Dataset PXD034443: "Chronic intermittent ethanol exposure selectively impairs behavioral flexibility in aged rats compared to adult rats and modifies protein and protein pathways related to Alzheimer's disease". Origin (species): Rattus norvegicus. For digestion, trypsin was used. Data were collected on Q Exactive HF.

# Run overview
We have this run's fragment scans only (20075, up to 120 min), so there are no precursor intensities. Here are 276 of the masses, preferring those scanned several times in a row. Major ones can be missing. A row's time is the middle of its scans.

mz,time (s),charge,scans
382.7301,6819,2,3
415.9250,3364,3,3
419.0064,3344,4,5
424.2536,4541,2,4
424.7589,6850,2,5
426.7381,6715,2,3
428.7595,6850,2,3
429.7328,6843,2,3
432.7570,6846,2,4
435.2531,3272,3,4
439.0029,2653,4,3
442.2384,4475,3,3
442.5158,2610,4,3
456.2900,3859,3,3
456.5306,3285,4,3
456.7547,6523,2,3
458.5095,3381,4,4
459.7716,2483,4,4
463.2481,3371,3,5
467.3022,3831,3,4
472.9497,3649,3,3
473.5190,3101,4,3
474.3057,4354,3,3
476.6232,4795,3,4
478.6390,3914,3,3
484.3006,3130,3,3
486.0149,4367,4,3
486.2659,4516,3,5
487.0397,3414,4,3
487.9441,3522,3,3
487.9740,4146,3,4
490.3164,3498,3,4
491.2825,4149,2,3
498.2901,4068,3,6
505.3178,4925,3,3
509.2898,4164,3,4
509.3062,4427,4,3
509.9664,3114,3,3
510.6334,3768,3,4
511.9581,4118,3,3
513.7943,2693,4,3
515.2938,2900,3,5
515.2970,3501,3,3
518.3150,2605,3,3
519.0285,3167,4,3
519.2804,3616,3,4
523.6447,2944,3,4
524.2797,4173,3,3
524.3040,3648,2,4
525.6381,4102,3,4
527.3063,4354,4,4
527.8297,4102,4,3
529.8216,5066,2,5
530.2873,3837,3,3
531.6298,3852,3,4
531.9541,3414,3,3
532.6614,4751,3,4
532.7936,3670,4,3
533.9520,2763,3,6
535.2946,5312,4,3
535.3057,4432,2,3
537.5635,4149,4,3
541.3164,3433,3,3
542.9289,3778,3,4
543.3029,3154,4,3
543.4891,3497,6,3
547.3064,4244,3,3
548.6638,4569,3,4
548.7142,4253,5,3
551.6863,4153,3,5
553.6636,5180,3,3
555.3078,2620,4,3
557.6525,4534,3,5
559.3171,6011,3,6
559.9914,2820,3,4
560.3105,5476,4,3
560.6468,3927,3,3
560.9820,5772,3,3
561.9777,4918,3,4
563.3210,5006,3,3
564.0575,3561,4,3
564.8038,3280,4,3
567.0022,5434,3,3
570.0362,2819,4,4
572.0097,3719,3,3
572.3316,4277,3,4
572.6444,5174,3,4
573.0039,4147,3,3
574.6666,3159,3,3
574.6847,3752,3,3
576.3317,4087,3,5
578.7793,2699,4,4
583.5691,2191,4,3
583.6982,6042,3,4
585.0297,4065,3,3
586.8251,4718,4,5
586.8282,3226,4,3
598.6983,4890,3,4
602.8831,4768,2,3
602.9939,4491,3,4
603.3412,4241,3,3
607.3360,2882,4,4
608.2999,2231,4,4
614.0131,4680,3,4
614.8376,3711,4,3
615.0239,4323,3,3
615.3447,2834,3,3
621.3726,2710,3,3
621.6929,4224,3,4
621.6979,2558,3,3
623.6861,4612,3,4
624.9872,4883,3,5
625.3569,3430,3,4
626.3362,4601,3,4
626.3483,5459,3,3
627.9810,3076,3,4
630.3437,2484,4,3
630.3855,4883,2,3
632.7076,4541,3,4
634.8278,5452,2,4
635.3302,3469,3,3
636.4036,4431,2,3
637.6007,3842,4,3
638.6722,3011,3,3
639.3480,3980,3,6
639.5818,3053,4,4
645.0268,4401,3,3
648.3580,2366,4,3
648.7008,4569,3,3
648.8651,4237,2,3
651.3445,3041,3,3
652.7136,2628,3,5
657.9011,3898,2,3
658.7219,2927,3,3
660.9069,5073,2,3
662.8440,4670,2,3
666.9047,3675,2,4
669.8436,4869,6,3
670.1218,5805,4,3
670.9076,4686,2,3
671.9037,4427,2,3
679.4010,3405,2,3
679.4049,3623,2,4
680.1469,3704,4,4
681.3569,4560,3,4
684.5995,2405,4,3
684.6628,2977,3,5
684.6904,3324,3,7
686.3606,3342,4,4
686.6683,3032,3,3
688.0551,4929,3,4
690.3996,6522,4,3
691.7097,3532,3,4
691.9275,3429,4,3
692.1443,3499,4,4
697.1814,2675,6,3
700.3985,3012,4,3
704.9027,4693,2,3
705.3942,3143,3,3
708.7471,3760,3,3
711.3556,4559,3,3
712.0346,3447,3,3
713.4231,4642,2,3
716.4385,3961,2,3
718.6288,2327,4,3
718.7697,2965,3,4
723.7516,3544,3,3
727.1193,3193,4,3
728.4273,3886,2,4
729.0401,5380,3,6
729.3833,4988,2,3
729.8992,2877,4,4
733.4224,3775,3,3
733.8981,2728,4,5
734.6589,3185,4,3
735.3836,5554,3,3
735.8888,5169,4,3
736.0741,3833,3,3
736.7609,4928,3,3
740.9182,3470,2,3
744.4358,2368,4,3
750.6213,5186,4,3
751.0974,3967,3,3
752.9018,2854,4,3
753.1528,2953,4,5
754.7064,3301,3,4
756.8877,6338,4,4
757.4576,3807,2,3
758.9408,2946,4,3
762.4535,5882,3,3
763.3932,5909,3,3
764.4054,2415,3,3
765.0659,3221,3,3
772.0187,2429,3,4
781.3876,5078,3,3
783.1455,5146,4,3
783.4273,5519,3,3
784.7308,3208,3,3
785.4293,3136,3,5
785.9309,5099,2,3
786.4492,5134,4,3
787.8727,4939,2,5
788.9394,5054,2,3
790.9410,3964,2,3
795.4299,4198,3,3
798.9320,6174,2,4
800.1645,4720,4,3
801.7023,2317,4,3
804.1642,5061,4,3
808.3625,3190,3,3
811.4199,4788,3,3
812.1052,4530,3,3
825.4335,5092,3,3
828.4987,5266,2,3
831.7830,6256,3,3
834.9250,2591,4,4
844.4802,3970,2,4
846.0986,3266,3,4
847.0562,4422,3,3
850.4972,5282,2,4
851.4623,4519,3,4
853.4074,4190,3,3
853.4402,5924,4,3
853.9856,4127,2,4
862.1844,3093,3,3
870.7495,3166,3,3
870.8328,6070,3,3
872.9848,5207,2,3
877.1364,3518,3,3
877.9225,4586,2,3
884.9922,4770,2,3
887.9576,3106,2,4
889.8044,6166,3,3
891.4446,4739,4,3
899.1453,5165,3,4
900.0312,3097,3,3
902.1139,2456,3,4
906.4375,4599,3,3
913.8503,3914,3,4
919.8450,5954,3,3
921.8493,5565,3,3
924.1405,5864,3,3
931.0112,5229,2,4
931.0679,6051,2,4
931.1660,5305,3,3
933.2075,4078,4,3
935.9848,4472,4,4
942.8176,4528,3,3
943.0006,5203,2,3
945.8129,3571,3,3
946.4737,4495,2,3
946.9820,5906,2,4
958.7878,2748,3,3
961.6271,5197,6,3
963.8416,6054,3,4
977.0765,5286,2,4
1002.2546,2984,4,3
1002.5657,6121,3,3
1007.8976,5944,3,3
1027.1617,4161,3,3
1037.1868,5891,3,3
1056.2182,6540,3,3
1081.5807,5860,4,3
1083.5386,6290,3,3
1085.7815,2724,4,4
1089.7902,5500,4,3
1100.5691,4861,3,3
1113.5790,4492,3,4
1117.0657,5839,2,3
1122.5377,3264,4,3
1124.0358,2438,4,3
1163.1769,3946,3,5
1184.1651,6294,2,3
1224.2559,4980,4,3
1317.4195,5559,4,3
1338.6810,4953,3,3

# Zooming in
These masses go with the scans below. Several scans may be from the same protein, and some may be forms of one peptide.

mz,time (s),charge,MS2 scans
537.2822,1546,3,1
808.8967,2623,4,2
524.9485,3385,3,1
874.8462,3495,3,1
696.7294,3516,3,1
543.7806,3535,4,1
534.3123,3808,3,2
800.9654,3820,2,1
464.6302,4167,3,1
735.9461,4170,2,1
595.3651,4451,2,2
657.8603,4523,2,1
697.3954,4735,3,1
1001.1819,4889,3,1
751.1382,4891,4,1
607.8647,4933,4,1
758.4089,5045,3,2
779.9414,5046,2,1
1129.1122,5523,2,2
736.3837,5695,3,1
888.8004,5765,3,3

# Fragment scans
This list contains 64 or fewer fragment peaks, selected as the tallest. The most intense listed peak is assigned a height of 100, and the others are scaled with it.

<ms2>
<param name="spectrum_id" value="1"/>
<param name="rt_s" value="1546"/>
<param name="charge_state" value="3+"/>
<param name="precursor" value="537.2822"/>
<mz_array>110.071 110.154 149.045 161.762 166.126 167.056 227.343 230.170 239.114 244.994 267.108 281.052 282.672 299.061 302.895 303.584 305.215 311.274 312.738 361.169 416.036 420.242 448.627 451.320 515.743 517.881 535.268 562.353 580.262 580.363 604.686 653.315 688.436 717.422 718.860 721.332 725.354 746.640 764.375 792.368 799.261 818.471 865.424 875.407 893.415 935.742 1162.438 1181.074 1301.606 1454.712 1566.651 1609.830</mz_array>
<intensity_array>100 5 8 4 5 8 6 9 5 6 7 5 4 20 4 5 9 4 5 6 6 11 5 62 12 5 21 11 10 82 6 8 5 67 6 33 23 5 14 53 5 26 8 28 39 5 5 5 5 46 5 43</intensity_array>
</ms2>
Interpretation: (tmtpro)-DDEGATHEK(tmtpro)
Confidence: 0.99
Alternative assignments: nothing close
Peaks accounted for:
- 110.071: imm. H
- 239.114: int. TH
- 267.108: int. HE
- 305.215: cleaved tag
- 420.242: b1
- 451.320: y1
- 515.743: b7^2
- 535.268: b2
- 562.353: y2-H2O
- 580.262: b8^2
- 580.363: y2
- 717.422: y3
- 721.332: b4
- 764.375: a5
- 792.368: b5
- 818.471: y4
- 865.424: a6
- 875.407: b6-H2O
- 893.415: b6
- 1609.830: p

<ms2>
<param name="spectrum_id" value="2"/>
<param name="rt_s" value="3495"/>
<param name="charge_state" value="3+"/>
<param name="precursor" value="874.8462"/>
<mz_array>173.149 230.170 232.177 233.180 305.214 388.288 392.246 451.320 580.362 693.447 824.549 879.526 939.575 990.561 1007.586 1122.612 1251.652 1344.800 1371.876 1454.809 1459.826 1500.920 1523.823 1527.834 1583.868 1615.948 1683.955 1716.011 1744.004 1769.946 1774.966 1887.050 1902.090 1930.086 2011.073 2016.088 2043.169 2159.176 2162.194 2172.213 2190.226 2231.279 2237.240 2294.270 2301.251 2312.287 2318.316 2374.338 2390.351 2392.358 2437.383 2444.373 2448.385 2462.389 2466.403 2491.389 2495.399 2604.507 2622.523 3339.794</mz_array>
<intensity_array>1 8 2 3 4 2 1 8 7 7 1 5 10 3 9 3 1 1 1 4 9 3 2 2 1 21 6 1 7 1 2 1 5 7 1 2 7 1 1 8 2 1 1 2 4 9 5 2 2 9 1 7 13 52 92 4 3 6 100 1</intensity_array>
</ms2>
Interpretation: (tmtpro)-SK(tmtpro)DK(tmtpro)EDQWLEK(tmtpro)
Confidence: 0.99
Alternative assignments: nothing close
Peaks accounted for:
- 305.214: cleaved tag
- 392.246: b1
- 451.320: y1
- 580.362: y2
- 693.447: y3
- 824.549: b2
- 879.526: y4
- 939.575: b3
- 990.561: y5-NH3
- 1007.586: y5
- 1122.612: y6
- 1251.652: y7
- 1371.876: b4
- 1500.920: b5
- 1615.948: b6
- 1683.955: y8
- 1716.011: a7
- 1744.004: b7
- 1902.090: a8
- 1930.086: b8
- 2043.169: b9
- 2172.213: b10
- 2231.279: y10
- 2622.523: p

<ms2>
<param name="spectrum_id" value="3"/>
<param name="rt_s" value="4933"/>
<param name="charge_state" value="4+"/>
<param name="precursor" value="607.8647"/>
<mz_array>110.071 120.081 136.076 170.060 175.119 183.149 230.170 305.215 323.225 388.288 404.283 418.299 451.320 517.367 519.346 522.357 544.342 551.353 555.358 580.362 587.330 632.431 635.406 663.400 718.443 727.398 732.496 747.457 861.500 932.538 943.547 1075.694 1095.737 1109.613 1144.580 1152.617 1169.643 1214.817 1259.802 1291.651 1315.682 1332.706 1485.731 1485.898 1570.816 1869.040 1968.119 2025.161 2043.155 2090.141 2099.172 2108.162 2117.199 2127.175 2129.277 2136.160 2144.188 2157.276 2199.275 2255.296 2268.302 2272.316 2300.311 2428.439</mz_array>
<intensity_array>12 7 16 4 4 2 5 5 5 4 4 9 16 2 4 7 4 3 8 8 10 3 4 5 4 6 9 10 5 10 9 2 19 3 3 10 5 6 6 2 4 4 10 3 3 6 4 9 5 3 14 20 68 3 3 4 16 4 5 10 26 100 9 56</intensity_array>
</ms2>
Interpretation: (tmtpro)-VFLK(tmtpro)YPESLRPAFPR
Confidence: 0.99
Alternative assignments: nothing close
Peaks accounted for:
- 120.081: imm. F
- 136.076: imm. Y
- 175.119: y1
- 305.215: cleaved tag
- 404.283: b1
- 551.353: b2
- 587.330: y5
- 943.547: y8
- 1152.617: y10-NH3
- 1169.643: y10
- 1259.802: b5
- 1315.682: y11-NH3
- 1332.706: y11
- 1485.898: b7
- 2025.161: y14
- 2129.277: a13
- 2157.276: b13
- 2428.439: p

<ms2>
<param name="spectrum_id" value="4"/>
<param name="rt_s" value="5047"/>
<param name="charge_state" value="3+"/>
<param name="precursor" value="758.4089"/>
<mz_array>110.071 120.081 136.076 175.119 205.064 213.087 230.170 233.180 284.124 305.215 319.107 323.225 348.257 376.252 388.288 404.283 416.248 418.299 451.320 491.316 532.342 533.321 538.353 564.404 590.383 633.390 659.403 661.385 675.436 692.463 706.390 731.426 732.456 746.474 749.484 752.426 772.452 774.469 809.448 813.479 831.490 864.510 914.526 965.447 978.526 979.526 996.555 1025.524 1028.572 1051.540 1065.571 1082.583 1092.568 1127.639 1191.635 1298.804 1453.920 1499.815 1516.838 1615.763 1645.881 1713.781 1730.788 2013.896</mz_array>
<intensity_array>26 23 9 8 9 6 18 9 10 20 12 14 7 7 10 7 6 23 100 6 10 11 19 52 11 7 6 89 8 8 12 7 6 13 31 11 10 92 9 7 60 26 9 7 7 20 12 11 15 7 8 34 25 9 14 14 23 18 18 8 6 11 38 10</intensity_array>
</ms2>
Interpretation: (tmtpro)-LNEIGM(ox)NVSMDGQLK(tmtpro)
Confidence: 0.99
Alternative assignments: nothing close
Peaks accounted for:
- 205.064: int. GM(ox)
- 305.215: cleaved tag
- 319.107: int. GM(ox)N
- 418.299: b1
- 451.320: y1
- 532.342: b2
- 564.404: y2
- 633.390: a3
- 661.385: b3
- 675.436: y3-NH3
- 692.463: y3
- 732.456: y4-NH3
- 746.474: a4
- 749.484: y4
- 774.469: b4
- 813.479: b5-H2O
- 831.490: b5
- 864.510: y5
- 914.526: b6-CH4SO
- 978.526: b6
- 1028.572: b7-CH4SO
- 1082.583: y7
- 1092.568: b7
- 1127.639: b8-CH4SO
- 1191.635: b8

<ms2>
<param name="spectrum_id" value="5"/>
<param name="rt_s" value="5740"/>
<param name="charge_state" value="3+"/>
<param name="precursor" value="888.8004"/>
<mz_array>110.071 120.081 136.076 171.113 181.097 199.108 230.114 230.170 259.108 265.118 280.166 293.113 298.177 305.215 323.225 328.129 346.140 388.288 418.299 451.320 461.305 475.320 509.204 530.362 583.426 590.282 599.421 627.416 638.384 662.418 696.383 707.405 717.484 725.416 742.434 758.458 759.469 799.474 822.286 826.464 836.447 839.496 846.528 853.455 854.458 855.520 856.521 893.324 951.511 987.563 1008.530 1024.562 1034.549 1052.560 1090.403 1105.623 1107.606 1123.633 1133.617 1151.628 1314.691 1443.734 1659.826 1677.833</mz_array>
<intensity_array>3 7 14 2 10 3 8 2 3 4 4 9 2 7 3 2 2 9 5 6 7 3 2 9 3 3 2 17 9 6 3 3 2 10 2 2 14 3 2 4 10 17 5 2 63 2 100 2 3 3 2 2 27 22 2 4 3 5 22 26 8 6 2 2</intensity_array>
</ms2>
Interpretation: (tmtpro)-LGYSEPTVYEFSMPPK(tmtpro)PN
Confidence: 0.99
Alternative assignments: nothing close
Peaks accounted for:
- 120.081: imm. F
- 136.076: imm. Y
- 171.113: int. PT-CO
- 181.097: int. PT-H2O
- 199.108: int. PT
- 230.114: y2
- 265.118: int. YE-CO
- 280.166: int. PTV-H2O
- 293.113: int. YE
- 298.177: int. PTV
- 305.215: cleaved tag
- 418.299: b1
- 475.320: b2
- 530.362: int. PK(tmtpro)
- 590.282: int. PTVYE
- 627.416: int. PPK(tmtpro)
- 638.384: b3
- 662.418: y3
- 707.405: b4-H2O
- 725.416: b4
- 758.458: int. MPPK(tmtpro)
- 759.469: y4
- 826.464: a5
- 836.447: b5-H2O
- 839.496: y5-NH3
- 854.458: b5
- 856.521: y5
- 951.511: b6
- 987.563: y6
- 1024.562: a7
- 1034.549: b7-H2O
- 1052.560: b7
- 1123.633: a8
- 1133.617: b8-H2O
- 1151.628: b8
- 1314.691: b9
- 1443.734: b10
- 1659.826: b12-H2O
- 1677.833: b12

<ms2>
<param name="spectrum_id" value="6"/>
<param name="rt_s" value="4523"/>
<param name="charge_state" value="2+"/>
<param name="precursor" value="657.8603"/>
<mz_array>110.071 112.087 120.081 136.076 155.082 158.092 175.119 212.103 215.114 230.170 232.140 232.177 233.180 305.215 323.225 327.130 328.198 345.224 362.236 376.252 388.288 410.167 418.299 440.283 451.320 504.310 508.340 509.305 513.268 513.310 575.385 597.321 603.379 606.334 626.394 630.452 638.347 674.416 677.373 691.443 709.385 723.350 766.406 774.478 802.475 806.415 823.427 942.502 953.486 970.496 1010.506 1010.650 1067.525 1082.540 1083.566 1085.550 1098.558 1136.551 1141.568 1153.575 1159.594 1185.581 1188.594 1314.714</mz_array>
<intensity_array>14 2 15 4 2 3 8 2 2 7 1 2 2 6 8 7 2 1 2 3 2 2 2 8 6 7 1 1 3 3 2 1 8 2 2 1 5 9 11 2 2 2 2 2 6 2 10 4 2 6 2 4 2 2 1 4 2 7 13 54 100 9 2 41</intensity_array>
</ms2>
Interpretation: (tmtpro)-GFEAGGFLGR
Confidence: 0.99
Alternative assignments: nothing close
Peaks accounted for:
- 112.087: imm. R-NH3
- 120.081: imm. F
- 158.092: y1-NH3
- 175.119: y1
- 215.114: y2-NH3
- 232.140: y2
- 305.215: cleaved tag
- 328.198: y3-NH3
- 345.224: y3
- 362.236: b1
- 509.305: b2
- 606.334: y6
- 638.347: b3
- 677.373: y7
- 709.385: b4
- 766.406: b5
- 806.415: y8
- 823.427: b6
- 942.502: a7
- 953.486: y9
- 970.496: b7
- 1314.714: p

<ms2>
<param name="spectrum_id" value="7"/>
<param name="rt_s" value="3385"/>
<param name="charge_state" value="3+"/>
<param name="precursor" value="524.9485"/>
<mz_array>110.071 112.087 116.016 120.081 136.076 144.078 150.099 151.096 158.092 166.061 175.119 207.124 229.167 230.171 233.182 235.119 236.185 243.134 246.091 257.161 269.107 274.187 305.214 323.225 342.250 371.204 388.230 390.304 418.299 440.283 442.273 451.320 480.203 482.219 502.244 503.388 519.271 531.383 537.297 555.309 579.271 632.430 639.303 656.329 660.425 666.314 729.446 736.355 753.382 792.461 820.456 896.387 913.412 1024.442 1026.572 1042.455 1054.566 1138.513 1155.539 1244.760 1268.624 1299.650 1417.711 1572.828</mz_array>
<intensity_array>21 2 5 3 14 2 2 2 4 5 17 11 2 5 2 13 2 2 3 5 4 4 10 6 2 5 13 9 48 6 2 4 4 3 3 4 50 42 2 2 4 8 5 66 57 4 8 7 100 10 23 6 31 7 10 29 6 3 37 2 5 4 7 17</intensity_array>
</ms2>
Interpretation: (tmtpro)-LLEC(cam)PHMNVR
Confidence: 0.99
Alternative assignments: nothing close
Peaks accounted for:
- 110.071: imm. H
- 112.087: imm. R-NH3
- 158.092: y1-NH3
- 175.119: y1
- 207.124: int. PH-CO
- 235.119: int. PH
- 243.134: int. LE
- 246.091: int. MN
- 257.161: y2-NH3
- 269.107: int. HM
- 274.187: y2
- 305.214: cleaved tag
- 371.204: y3-NH3
- 388.230: y3
- 390.304: a1
- 418.299: b1
- 480.203: int. PHMN
- 482.219: int. HMNV
- 502.244: y4-NH3
- 503.388: a2
- 519.271: y4
- 531.383: b2
- 579.271: int. PHMNV
- 632.430: a3
- 639.303: y5-NH3
- 656.329: y5
- 660.425: b3
- 736.355: y6-NH3
- 753.382: y6
- 792.461: a4
- 820.456: b4
- 896.387: y7-NH3
- 913.412: y7
- 1024.442: y8-H2O
- 1026.572: a6
- 1042.455: y8
- 1054.566: b6
- 1138.513: y9-NH3
- 1155.539: y9
- 1299.650: b8
- 1572.828: p

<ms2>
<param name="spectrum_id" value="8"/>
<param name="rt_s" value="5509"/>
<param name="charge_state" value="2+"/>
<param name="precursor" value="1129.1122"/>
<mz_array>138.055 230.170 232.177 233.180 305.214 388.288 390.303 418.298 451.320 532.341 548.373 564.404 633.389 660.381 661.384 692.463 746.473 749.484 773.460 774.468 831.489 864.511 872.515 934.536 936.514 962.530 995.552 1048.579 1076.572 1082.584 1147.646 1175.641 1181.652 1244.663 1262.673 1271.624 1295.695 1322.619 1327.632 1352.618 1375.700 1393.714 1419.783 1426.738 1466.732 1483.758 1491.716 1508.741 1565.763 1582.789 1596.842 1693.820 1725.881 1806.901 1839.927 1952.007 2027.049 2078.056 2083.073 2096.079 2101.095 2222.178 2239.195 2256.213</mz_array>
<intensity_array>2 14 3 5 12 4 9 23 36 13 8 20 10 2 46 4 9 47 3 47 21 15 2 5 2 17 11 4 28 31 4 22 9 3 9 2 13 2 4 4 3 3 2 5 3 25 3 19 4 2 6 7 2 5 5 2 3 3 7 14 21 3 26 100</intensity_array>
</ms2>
Compared with scan 4, the neutral mass is about 16.00 Da lighter. Shared peaks include that scan's b4, b5, y1, y2, y3, y4, y5 and y7. Shifted by that mass: scan 4's b6 to 962.530, b7 to 1076.572, b8 to 1175.641.
Interpretation: (tmtpro)-LNEIGMNVSMDGQLK(tmtpro)
Confidence: 0.99
Alternative assignments: nothing close
Peaks accounted for:
- 305.214: cleaved tag
- 390.303: a1
- 418.298: b1
- 451.320: y1
- 532.341: b2
- 564.404: y2
- 633.389: a3
- 661.384: b3
- 692.463: y3
- 746.473: a4
- 749.484: y4
- 774.468: b4
- 831.489: b5
- 864.511: y5
- 934.536: a6
- 962.530: b6
- 995.552: y6
- 1048.579: a7
- 1076.572: b7
- 1082.584: y7
- 1147.646: a8
- 1175.641: b8
- 1181.652: y8
- 1244.663: b9-H2O
- 1262.673: b9
- 1295.695: y9
- 1375.700: b10-H2O
- 1393.714: b10
- 1426.738: y10
- 1466.732: y11-NH3
- 1483.758: y11
- 1491.716: b11-NH3
- 1508.741: b11
- 1565.763: b12
- 1596.842: y12
- 1693.820: b13
- 1725.881: y13
- 1806.901: b14
- 1839.927: y14

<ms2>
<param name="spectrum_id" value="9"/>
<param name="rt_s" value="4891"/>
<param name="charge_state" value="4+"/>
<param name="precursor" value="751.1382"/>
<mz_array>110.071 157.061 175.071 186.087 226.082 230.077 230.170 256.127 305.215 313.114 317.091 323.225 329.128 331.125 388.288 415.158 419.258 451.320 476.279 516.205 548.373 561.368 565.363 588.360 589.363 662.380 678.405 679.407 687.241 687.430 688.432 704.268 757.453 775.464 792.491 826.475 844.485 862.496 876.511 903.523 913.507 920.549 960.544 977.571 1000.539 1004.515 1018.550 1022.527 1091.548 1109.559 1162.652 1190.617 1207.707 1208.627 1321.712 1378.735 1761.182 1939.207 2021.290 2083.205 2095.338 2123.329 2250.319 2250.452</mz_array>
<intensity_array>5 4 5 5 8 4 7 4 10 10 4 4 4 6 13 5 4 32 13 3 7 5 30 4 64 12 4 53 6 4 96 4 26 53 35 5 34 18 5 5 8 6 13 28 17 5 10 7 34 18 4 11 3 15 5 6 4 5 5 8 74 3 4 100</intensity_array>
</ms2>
Interpretation: (tmtpro)-NGLVSSC(cam)SVIGMTNDNAGQLNNK(tmtpro)
Confidence: 0.99
Alternative assignments: nothing close
Peaks accounted for:
- 157.061: int. SS-H2O
- 175.071: int. SS
- 186.087: int. NA
- 230.077: int. ND
- 305.215: cleaved tag
- 313.114: int. TND-H2O
- 331.125: int. TND
- 415.158: int. NDNA
- 419.258: b1
- 451.320: y1
- 476.279: b2
- 561.368: a3
- 565.363: y2
- 589.363: b3
- 662.380: y3-NH3
- 679.407: y3
- 688.432: b4
- 757.453: b5-H2O
- 775.464: b5
- 792.491: y4
- 844.485: b6-H2O
- 862.496: b6
- 903.523: y5-NH3
- 920.549: y5
- 960.544: y6-NH3
- 977.571: y6
- 1004.515: b7-H2O
- 1022.527: b7
- 1091.548: b8-H2O
- 1109.559: b8
- 1162.652: y8
- 1190.617: b9-H2O
- 1208.627: b9
- 1321.712: b10
- 1378.735: b11

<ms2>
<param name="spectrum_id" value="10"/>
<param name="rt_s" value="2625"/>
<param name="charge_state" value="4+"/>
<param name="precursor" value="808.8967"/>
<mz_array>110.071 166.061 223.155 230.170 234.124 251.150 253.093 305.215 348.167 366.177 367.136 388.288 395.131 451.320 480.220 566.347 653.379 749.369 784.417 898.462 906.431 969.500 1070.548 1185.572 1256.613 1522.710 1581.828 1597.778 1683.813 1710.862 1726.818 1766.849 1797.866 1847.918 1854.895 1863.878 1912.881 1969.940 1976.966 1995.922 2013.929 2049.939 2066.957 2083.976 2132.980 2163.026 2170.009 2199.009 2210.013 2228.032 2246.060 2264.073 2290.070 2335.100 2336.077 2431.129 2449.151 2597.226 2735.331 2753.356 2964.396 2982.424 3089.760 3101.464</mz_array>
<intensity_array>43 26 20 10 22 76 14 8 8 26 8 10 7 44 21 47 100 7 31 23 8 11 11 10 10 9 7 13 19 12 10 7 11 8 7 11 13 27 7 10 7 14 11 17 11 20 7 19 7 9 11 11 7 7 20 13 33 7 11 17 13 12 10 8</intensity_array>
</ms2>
Interpretation: LHDNPLTDENK(tmtpro)EHEADTANMSDK(tmtpro)
Confidence: 0.99
Alternative assignments: nothing close
Peaks accounted for:
- 110.071: imm. H
- 223.155: a2
- 251.150: b2
- 253.093: int. HD
- 305.215: cleaved tag
- 348.167: b3-H2O
- 366.177: b3
- 367.136: int. HDN
- 451.320: y1
- 480.220: b4
- 566.347: y2
- 653.379: y3
- 784.417: y4
- 898.462: y5
- 906.431: b8
- 969.500: y6
- 1070.548: y7
- 1185.572: y8
- 1256.613: y9
- 1522.710: y11
- 1581.828: b11
- 1710.862: b12
- 1847.918: b13
- 1976.966: b14
- 2163.026: b16
- 2246.060: b17-H2O
- 2264.073: b17
- 2335.100: b18
- 2431.129: b19-H2O
- 2449.151: b19
- 2735.331: y19-H2O
- 2753.356: y19
- 2964.396: y21-H2O
- 2982.424: y21
- 3101.464: y22-H2O

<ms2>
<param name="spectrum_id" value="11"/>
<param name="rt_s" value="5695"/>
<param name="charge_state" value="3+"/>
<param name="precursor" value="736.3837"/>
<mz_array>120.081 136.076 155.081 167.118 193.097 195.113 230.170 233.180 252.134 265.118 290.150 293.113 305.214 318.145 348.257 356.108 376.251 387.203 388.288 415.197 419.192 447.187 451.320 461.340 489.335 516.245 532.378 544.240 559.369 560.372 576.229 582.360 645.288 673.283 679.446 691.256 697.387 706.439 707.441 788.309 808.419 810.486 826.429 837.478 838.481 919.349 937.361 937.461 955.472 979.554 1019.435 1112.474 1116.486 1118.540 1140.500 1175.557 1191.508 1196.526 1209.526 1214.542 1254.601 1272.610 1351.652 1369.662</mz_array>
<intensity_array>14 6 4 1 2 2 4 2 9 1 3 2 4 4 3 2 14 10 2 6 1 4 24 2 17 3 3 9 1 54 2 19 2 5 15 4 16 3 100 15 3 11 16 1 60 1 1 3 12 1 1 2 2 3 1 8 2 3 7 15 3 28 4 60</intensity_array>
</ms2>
Interpretation: (tmtpro)-ALAFMPPGYEEDMK(tmtpro)
Confidence: 0.99
Alternative assignments: nothing close
Peaks accounted for:
- 120.081: imm. F
- 136.076: imm. Y
- 155.081: int. PG
- 167.118: int. PP-CO
- 195.113: int. PP
- 252.134: int. PPG
- 265.118: int. YE-CO
- 293.113: int. YE
- 305.214: cleaved tag
- 318.145: int. PGY
- 348.257: a1
- 376.251: b1
- 415.197: int. PPGY
- 447.187: int. PGYE
- 451.320: y1
- 461.340: a2
- 489.335: b2
- 532.378: a3
- 544.240: int. PPGYE
- 560.372: b3
- 576.229: int. PGYEE
- 582.360: y2
- 673.283: int. PPGYEE
- 679.446: a4
- 691.256: int. PGYEED
- 697.387: y3
- 707.441: b4
- 808.419: y4-H2O
- 810.486: a5
- 826.429: y4
- 838.481: b5
- 937.461: y5-H2O
- 955.472: y5
- 1118.540: y6
- 1175.557: y7
- 1254.601: y8-H2O
- 1272.610: y8
- 1351.652: y9-H2O
- 1369.662: y9

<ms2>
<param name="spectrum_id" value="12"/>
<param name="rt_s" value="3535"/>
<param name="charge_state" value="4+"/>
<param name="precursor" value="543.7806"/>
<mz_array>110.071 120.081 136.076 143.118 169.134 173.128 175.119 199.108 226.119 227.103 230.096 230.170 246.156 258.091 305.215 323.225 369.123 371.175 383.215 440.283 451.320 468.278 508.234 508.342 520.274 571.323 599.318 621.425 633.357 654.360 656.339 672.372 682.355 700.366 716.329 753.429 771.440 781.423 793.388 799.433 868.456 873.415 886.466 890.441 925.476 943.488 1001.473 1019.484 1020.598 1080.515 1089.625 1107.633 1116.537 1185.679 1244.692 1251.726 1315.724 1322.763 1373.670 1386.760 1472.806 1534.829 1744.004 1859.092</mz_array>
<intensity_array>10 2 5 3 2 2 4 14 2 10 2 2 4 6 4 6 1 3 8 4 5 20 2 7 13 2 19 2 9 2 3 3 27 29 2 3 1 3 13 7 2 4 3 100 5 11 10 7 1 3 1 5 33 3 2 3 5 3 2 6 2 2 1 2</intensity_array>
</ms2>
Interpretation: (tmtpro)-YMTVSGLPEPC(cam)IHHAR
Confidence: 0.99
Alternative assignments: nothing close
Peaks accounted for:
- 110.071: imm. H
- 136.076: imm. Y
- 175.119: y1
- 199.108: int. PE-CO
- 227.103: int. PE
- 230.096: int. PC(cam)-CO
- 246.156: y2
- 258.091: int. PC(cam)
- 305.215: cleaved tag
- 371.175: int. PC(cam)I
- 383.215: y3
- 440.283: a1
- 468.278: b1
- 508.234: int. PC(cam)IH
- 520.274: y4
- 571.323: a2
- 599.318: b2
- 633.357: y5
- 672.372: a3
- 682.355: b3-H2O
- 700.366: b3
- 716.329: int. PC(cam)IHHA
- 771.440: a4
- 781.423: b4-H2O
- 793.388: y6
- 799.433: b4
- 868.456: b5-H2O
- 873.415: y7-NH3
- 886.466: b5
- 890.441: y7
- 925.476: b6-H2O
- 943.488: b6
- 1001.473: y8-H2O
- 1019.484: y8
- 1116.537: y9
- 1373.670: y12

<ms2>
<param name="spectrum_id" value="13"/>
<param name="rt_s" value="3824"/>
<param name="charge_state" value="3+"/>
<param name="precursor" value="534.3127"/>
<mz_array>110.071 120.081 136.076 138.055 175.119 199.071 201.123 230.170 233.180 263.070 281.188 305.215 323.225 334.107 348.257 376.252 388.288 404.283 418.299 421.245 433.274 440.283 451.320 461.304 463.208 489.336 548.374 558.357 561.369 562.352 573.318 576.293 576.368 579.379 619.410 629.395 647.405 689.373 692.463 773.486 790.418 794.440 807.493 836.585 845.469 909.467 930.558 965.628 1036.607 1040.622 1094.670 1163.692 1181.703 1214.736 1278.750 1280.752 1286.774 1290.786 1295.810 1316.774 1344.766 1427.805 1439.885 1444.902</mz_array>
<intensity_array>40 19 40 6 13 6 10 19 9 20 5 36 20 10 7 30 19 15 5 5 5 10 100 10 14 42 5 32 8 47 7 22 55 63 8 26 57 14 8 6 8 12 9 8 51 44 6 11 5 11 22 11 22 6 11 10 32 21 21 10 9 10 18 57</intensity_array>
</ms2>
Interpretation: (tmtpro)-ALSAM(ox)DLQK(tmtpro)
Confidence: 0.99
Alternative assignments: nothing close
Peaks accounted for:
- 201.123: int. LS
- 263.070: int. M(ox)D
- 305.215: cleaved tag
- 334.107: int. AM(ox)D
- 348.257: a1
- 376.252: b1
- 451.320: y1
- 489.336: b2
- 548.374: a3
- 558.357: b3-H2O
- 561.369: y2-H2O
- 562.352: y2-NH3
- 576.368: b3
- 579.379: y2
- 619.410: a4
- 629.395: b4-H2O
- 647.405: b4
- 692.463: y3
- 794.440: b5
- 807.493: y4
- 845.469: b6-CH4SO
- 909.467: b6

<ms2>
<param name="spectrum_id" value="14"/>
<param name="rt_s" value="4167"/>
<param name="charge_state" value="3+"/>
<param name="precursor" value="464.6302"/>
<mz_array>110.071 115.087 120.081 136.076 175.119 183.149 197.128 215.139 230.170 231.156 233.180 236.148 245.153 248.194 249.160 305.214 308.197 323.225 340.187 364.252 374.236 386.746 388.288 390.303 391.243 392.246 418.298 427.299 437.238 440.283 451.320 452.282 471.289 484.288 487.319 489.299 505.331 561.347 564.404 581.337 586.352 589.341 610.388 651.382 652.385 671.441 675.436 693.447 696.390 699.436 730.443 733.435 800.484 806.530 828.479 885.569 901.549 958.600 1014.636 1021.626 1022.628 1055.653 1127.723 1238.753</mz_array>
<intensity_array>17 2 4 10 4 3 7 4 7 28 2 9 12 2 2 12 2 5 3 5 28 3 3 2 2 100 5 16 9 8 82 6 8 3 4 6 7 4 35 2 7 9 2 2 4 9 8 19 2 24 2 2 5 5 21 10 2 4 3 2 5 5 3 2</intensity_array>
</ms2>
Interpretation: (tmtpro)-SPPLEIK(tmtpro)
Confidence: 0.99
Alternative assignments: nothing close
Peaks accounted for:
- 305.214: cleaved tag
- 308.197: int. PPL
- 340.187: int. PLE
- 364.252: a1
- 392.246: b1
- 437.238: int. PPLE
- 451.320: y1
- 471.289: b2-H2O
- 489.299: b2
- 564.404: y2
- 586.352: b3
- 671.441: a4
- 675.436: y3-H2O
- 693.447: y3
- 699.436: b4
- 800.484: a5
- 806.530: y4
- 828.479: b5
- 885.569: y5-H2O

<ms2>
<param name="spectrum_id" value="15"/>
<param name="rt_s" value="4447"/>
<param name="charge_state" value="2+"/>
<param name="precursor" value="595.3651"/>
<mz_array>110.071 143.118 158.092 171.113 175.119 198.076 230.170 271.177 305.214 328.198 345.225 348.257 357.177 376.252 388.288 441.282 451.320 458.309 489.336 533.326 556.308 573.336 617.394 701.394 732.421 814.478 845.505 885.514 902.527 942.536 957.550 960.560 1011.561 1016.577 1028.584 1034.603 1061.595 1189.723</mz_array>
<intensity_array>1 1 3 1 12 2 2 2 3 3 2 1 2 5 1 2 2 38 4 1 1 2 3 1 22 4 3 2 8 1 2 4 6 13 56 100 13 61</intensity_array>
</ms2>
Interpretation: (tmtpro)-ALQDLGLR
Confidence: 0.99
Alternative assignments: nothing close
Peaks accounted for:
- 158.092: y1-NH3
- 175.119: y1
- 271.177: y2-NH3
- 305.214: cleaved tag
- 328.198: y3-NH3
- 345.225: y3
- 348.257: a1
- 357.177: int. LQD
- 376.252: b1
- 441.282: y4-NH3
- 458.309: y4
- 489.336: b2
- 556.308: y5-NH3
- 573.336: y5
- 617.394: b3
- 701.394: y6
- 732.421: b4
- 814.478: y7
- 845.505: b5
- 902.527: b6
- 1189.723: p

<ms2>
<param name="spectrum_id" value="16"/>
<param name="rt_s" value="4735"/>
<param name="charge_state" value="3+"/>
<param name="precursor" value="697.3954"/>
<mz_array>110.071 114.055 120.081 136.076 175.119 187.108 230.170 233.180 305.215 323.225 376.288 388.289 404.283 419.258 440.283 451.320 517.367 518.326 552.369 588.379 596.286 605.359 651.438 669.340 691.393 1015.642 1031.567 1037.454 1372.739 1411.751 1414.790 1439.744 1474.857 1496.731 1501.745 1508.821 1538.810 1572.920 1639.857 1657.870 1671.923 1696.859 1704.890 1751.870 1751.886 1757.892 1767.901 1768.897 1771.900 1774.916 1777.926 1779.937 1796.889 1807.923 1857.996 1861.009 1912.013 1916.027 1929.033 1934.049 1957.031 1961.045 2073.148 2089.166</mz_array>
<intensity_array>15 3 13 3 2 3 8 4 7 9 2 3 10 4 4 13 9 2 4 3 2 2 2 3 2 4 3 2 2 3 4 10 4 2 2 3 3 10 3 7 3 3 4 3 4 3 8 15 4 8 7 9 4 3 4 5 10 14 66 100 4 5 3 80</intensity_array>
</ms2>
Interpretation: (tmtpro)-NVSLNNLSAAEVTK(tmtpro), carrying a sodium ion in place of a proton (+21.982 Da) at an undetermined site
Confidence: 0.40
Alternative assignments: nothing close
Peaks accounted for:
- 305.215: cleaved tag
- 419.258: b1
- 451.320: y1
- 518.326: b2
- 552.369: y2
- 605.359: b3
- 651.438: y3
- 691.393: p-H2O^3
- 1031.567: y7
- 1372.739: y10
- 1411.751: a11
- 1439.744: b11
- 1538.810: b12
- 1639.857: b13
- 1671.923: y13

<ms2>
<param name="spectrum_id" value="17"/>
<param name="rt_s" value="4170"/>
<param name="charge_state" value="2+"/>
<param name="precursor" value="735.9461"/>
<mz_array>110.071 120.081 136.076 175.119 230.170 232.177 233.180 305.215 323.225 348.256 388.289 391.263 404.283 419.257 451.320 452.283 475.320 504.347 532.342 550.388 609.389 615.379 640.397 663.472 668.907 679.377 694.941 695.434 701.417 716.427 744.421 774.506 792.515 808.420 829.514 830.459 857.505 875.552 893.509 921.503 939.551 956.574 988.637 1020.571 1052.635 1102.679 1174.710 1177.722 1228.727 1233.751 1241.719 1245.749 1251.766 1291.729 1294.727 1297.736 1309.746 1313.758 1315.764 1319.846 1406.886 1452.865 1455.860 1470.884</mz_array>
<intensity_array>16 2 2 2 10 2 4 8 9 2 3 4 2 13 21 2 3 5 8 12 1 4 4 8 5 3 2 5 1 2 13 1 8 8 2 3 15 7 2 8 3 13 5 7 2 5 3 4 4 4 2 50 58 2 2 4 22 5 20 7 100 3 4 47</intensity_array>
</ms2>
Interpretation: (tmtpro)-NLM(ox)EIVK(tmtpro)
Confidence: 0.99
Alternative assignments: nothing close
Peaks accounted for:
- 305.215: cleaved tag
- 391.263: a1
- 419.257: b1
- 451.320: y1
- 504.347: a2
- 532.342: b2
- 550.388: y2
- 615.379: b3-CH4SO
- 663.472: y3
- 679.377: b3
- 744.421: b4-CH4SO
- 774.506: y4-H2O
- 792.515: y4
- 808.420: b4
- 857.505: b5-CH4SO
- 875.552: y5-CH4SO
- 893.509: a5
- 921.503: b5
- 939.551: y5
- 956.574: b6-CH4SO
- 988.637: y6-CH4SO
- 1020.571: b6
- 1052.635: y6
- 1470.884: p

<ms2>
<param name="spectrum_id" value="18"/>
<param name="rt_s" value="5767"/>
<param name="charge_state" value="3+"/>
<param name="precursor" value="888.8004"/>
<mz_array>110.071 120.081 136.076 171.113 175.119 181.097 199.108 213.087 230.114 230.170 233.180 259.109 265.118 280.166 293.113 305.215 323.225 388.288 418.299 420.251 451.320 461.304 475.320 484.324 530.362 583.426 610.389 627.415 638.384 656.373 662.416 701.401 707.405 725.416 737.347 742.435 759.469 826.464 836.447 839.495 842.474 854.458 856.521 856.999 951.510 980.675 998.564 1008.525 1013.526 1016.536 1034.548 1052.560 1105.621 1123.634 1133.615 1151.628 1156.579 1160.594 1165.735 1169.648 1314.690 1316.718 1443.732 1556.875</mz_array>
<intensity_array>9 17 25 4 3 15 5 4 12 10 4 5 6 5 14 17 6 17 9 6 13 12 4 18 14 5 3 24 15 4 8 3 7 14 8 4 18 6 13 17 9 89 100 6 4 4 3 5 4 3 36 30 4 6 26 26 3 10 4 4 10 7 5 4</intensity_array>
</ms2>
The same precursor as scan 5 and at about the same time. The peaks in common include that scan's b7, b8, b9, b10, y2, y3, y4 and y5.
Interpretation: (tmtpro)-LGYSEPTVYEFSMPPK(tmtpro)PN
Confidence: 0.99
Alternative assignments: nothing close
Peaks accounted for:
- 120.081: imm. F
- 136.076: imm. Y
- 171.113: int. PT-CO
- 181.097: int. PT-H2O
- 199.108: int. PT
- 213.087: y2-NH3
- 230.114: y2
- 265.118: int. YE-CO
- 293.113: int. YE
- 305.215: cleaved tag
- 418.299: b1
- 420.251: y5-NH3^2
- 475.320: b2
- 530.362: int. PK(tmtpro)
- 610.389: a3
- 627.415: int. PPK(tmtpro)
- 638.384: b3
- 662.416: y3
- 707.405: b4-H2O
- 725.416: b4
- 737.347: int. PTVYEF
- 742.435: y4-NH3
- 759.469: y4
- 826.464: a5
- 836.447: b5-H2O
- 839.495: y5-NH3
- 854.458: b5
- 856.521: y5
- 951.510: b6
- 1034.548: b7-H2O
- 1052.560: b7
- 1123.634: a8
- 1133.615: b8-H2O
- 1151.628: b8
- 1314.690: b9
- 1443.732: b10

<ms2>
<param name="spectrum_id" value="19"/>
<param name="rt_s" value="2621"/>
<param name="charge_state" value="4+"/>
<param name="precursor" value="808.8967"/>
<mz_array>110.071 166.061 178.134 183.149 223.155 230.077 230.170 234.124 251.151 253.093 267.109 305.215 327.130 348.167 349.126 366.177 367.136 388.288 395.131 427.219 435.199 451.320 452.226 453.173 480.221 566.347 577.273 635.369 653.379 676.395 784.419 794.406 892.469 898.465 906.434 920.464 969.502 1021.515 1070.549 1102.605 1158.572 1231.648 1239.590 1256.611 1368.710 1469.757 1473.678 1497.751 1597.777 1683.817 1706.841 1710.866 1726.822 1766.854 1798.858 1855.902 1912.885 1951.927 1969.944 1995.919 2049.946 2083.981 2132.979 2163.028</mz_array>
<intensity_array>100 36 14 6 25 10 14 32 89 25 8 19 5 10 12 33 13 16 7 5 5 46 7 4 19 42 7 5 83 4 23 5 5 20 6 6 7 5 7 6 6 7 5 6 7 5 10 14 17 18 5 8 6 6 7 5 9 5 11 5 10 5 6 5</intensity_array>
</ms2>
The same precursor as scan 10 and at about the same time. Shared peaks include that scan's y1, y2, y3, y4, y5, y6, y7 and y9.
Interpretation: LHDNPLTDENK(tmtpro)EHEADTANMSDK(tmtpro)
Confidence: 0.99
Alternative assignments: nothing close
Peaks accounted for:
- 110.071: imm. H
- 223.155: a2
- 230.077: int. DN
- 251.151: b2
- 253.093: int. HD
- 267.109: int. EH
- 305.215: cleaved tag
- 327.130: int. DNP
- 348.167: b3-H2O
- 366.177: b3
- 367.136: int. HDN
- 427.219: int. PLTD
- 451.320: y1
- 452.226: a4
- 453.173: int. HEAD
- 480.221: b4
- 566.347: y2
- 577.273: b5
- 635.369: y3-H2O
- 653.379: y3
- 676.395: int. ENK(tmtpro)
- 784.419: y4
- 898.465: y5
- 906.434: b8
- 969.502: y6
- 1070.549: y7
- 1239.590: y9-NH3
- 1256.611: y9
- 1710.866: b12
- 2163.028: b16

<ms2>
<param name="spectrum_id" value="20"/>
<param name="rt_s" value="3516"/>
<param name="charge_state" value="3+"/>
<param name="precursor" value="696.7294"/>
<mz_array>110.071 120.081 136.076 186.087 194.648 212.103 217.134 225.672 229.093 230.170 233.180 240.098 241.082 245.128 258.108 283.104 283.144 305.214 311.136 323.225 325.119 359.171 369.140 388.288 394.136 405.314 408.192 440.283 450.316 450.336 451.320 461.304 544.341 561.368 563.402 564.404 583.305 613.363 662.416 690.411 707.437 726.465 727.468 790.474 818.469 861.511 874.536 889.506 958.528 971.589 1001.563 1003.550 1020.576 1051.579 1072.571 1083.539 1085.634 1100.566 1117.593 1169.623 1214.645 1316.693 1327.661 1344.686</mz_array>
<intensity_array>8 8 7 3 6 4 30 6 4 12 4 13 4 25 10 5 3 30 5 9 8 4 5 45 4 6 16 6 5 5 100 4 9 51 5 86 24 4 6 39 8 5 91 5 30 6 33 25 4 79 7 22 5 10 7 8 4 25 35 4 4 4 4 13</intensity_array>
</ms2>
Interpretation: K(tmtpro)QEQANNPFYIK(tmtpro)
Confidence: 0.98
Alternative assignments: nothing close
Peaks accounted for:
- 120.081: imm. F
- 136.076: imm. Y
- 186.087: int. AN
- 212.103: int. NP
- 217.134: int. PF-CO
- 229.093: int. NN
- 240.098: int. QE-H2O
- 245.128: int. PF
- 258.108: int. QE
- 305.214: cleaved tag
- 359.171: int. NPF
- 405.314: a1
- 408.192: int. PFY
- 451.320: y1
- 544.341: b2-NH3
- 561.368: b2
- 564.404: y2
- 662.416: a3
- 690.411: b3
- 727.468: y3
- 790.474: a4
- 818.469: b4
- 861.511: a5
- 874.536: y4
- 889.506: b5
- 971.589: y5
- 1003.550: b6
- 1085.634: y6
- 1100.566: b7-NH3
- 1117.593: b7
- 1214.645: b8
- 1344.686: b9-NH3

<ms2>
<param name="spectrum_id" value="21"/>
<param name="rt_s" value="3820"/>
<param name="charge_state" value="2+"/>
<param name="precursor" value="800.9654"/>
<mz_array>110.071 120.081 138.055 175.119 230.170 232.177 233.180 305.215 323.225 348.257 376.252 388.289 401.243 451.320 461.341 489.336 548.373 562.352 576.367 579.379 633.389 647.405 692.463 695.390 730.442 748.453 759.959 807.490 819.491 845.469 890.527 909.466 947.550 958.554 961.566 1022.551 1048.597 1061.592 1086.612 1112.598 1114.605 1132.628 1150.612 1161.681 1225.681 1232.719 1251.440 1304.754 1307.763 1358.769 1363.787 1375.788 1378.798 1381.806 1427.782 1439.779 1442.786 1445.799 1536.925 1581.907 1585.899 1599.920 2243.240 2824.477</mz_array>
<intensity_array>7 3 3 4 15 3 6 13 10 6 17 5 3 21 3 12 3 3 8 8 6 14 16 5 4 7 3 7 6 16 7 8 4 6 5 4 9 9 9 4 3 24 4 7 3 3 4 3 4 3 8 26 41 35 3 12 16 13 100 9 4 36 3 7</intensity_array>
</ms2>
Same neutral mass as scan 13, at another charge and at about the same time. Shared peaks include that scan's b2, b3, b4, b6, y1, y2, y3 and y4.
Interpretation: (tmtpro)-ALSAM(ox)DLQK(tmtpro)
Confidence: 0.99
Alternative assignments: nothing close
Peaks accounted for:
- 305.215: cleaved tag
- 348.257: a1
- 376.252: b1
- 451.320: y1
- 461.341: a2
- 489.336: b2
- 548.373: a3
- 562.352: y2-NH3
- 576.367: b3
- 579.379: y2
- 647.405: b4
- 692.463: y3
- 730.442: b5-CH4SO
- 807.490: y4
- 845.469: b6-CH4SO
- 890.527: y5-CH4SO
- 909.466: b6
- 958.554: b7-CH4SO
- 961.566: y6-CH4SO
- 1022.551: b7
- 1048.597: y7-CH4SO
- 1086.612: b8-CH4SO
- 1112.598: y7
- 1150.612: b8
- 1161.681: y8-CH4SO
- 1225.681: y8

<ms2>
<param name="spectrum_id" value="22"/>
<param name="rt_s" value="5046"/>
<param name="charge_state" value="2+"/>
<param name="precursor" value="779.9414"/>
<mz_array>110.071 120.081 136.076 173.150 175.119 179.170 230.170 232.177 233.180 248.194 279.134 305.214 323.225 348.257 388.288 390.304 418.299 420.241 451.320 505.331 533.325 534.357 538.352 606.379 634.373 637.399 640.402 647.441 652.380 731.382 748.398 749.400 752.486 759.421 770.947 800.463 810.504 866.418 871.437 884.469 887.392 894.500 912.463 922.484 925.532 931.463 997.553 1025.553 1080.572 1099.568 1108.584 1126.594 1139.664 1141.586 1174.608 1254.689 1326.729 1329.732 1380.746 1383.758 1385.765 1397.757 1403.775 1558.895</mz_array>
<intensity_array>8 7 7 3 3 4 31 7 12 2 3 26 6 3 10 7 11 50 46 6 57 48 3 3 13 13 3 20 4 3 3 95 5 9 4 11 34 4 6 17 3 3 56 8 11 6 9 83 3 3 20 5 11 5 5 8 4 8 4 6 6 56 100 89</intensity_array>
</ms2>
Interpretation: (tmtpro)-LDPEYWK(tmtpro)
Confidence: 0.99
Alternative assignments: nothing close
Peaks accounted for:
- 136.076: imm. Y
- 305.214: cleaved tag
- 390.304: a1
- 418.299: b1
- 451.320: y1
- 505.331: a2
- 533.325: b2
- 637.399: y2
- 759.421: b4
- 800.463: y3
- 922.484: b5
- 1141.586: y6

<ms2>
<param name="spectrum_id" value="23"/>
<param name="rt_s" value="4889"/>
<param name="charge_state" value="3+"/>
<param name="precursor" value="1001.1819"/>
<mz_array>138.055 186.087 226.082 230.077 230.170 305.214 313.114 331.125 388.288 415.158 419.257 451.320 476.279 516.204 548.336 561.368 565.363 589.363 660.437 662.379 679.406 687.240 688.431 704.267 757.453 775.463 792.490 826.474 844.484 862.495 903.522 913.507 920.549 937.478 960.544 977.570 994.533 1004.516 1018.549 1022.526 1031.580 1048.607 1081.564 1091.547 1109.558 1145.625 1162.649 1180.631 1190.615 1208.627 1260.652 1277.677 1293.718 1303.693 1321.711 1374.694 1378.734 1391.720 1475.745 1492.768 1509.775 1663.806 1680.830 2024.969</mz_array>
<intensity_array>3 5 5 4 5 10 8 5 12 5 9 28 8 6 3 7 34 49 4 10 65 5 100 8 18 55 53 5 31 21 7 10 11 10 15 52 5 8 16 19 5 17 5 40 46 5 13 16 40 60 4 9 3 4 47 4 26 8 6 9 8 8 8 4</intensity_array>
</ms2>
The same neutral mass as scan 9, in a different charge state and at about the same time. Shared peaks include scan 9's b11, y1, y2, y3, y4, y5, y6 and y8.
Interpretation: (tmtpro)-NGLVSSC(cam)SVIGMTNDNAGQLNNK(tmtpro)
Confidence: 0.99
Alternative assignments: nothing close
Peaks accounted for:
- 186.087: int. NA
- 230.077: int. ND
- 305.214: cleaved tag
- 313.114: int. TND-H2O
- 331.125: int. TND
- 415.158: int. NDNA
- 419.257: b1
- 451.320: y1
- 476.279: b2
- 548.336: y2-NH3
- 561.368: a3
- 565.363: y2
- 589.363: b3
- 660.437: a4
- 662.379: y3-NH3
- 679.406: y3
- 688.431: b4
- 757.453: b5-H2O
- 775.463: b5
- 792.490: y4
- 844.484: b6-H2O
- 862.495: b6
- 903.522: y5-NH3
- 920.549: y5
- 960.544: y6-NH3
- 977.570: y6
- 994.533: a7
- 1004.516: b7-H2O
- 1022.526: b7
- 1031.580: y7-NH3
- 1048.607: y7
- 1081.564: a8
- 1091.547: b8-H2O
- 1109.558: b8
- 1145.625: y8-NH3
- 1162.649: y8
- 1180.631: a9
- 1190.615: b9-H2O
- 1208.627: b9
- 1260.652: y9-NH3
- 1277.677: y9
- 1293.718: a10
- 1303.693: b10-H2O
- 1321.711: b10
- 1374.694: y10-NH3
- 1378.734: b11
- 1391.720: y10
- 1475.745: y11-NH3
- 1492.768: y11
- 1509.775: b12
- 1663.806: y13-NH3
- 1680.830: y13
- 2024.969: b17

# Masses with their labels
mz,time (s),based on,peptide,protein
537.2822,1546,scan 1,(tmtpro)-DDEGATHEK(tmtpro),Ap3d1
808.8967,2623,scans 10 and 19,LHDNPLTDENK(tmtpro)EHEADTANMSDK(tmtpro),Naa15
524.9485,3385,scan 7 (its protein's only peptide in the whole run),(tmtpro)-LLEC(cam)PHMNVR,Ipo4 (rests on one peptide)
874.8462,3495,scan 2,(tmtpro)-SK(tmtpro)DK(tmtpro)EDQWLEK(tmtpro),Ncam2
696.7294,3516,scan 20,K(tmtpro)QEQANNPFYIK(tmtpro),Ap3d1
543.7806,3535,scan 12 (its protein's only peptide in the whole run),(tmtpro)-YMTVSGLPEPC(cam)IHHAR,Gucy1b1 (rests on one peptide)
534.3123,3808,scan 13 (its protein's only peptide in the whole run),(tmtpro)-ALSAM(ox)DLQK(tmtpro),Chmp1a (rests on one peptide)
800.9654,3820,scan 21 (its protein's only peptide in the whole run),(tmtpro)-ALSAM(ox)DLQK(tmtpro),Chmp1a (rests on one peptide)
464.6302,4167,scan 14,(tmtpro)-SPPLEIK(tmtpro),Samd8
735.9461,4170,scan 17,(tmtpro)-NLM(ox)EIVK(tmtpro),Ap3d1
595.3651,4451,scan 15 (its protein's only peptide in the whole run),(tmtpro)-ALQDLGLR,Ddah2 (rests on one peptide)
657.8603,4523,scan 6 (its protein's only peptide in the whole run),(tmtpro)-GFEAGGFLGR,Kctd3 (rests on one peptide)
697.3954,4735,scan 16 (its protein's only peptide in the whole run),(tmtpro)-NVSLNNLSAAEVTK(tmtpro) with a sodium ion in place of a proton (+21.982 Da) (unlocalised) (only a guess),"Ndufa2, if the peptide is right (rests on one peptide)"
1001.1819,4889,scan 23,(tmtpro)-NGLVSSC(cam)SVIGMTNDNAGQLNNK(tmtpro),Map4
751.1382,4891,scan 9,(tmtpro)-NGLVSSC(cam)SVIGMTNDNAGQLNNK(tmtpro),Map4
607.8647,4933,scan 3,(tmtpro)-VFLK(tmtpro)YPESLRPAFPR,Ap3d1
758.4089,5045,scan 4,(tmtpro)-LNEIGM(ox)NVSMDGQLK(tmtpro),Map4
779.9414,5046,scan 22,(tmtpro)-LDPEYWK(tmtpro),Samd8
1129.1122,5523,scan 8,(tmtpro)-LNEIGMNVSMDGQLK(tmtpro),Map4
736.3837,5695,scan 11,(tmtpro)-ALAFMPPGYEEDMK(tmtpro),Naa15
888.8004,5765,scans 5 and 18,(tmtpro)-LGYSEPTVYEFSMPPK(tmtpro)PN,Ncam2

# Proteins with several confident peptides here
- Scans 1, 3, 17 and 20: 4 peptides of AP-3 complex subunit delta-1 (Ap3d1, F7F0K5). These scans cover residues 173-187, 372-378, 673-684 and 1078-1086 of its 1204 residues.
- Scans 2, 5 and 18: 2 peptides of Neural cell adhesion molecule 2 (Ncam2, Q6RKB3). These scans cover residues 632-642 and 672-689 of its 837 residues.
- Scans 4, 8, 9 and 23: 2 peptides of Microtubule-associated protein (Map4, A0A8I5ZRQ1). These scans cover residues 52-66 and 208-230 of its 904 residues.
- Scans 10, 11 and 19: 2 peptides of N(alpha)-acetyltransferase 15, NatA auxiliary subunit (Naa15, D3ZD89). These scans cover residues 568-590 and 834-847 of its 865 residues.
- Scans 14 and 22: 2 peptides of Sphingomyelin synthase-related protein 1 (Samd8, Q641X0). These scans cover residues 117-123 and 208-214 of its 478 residues.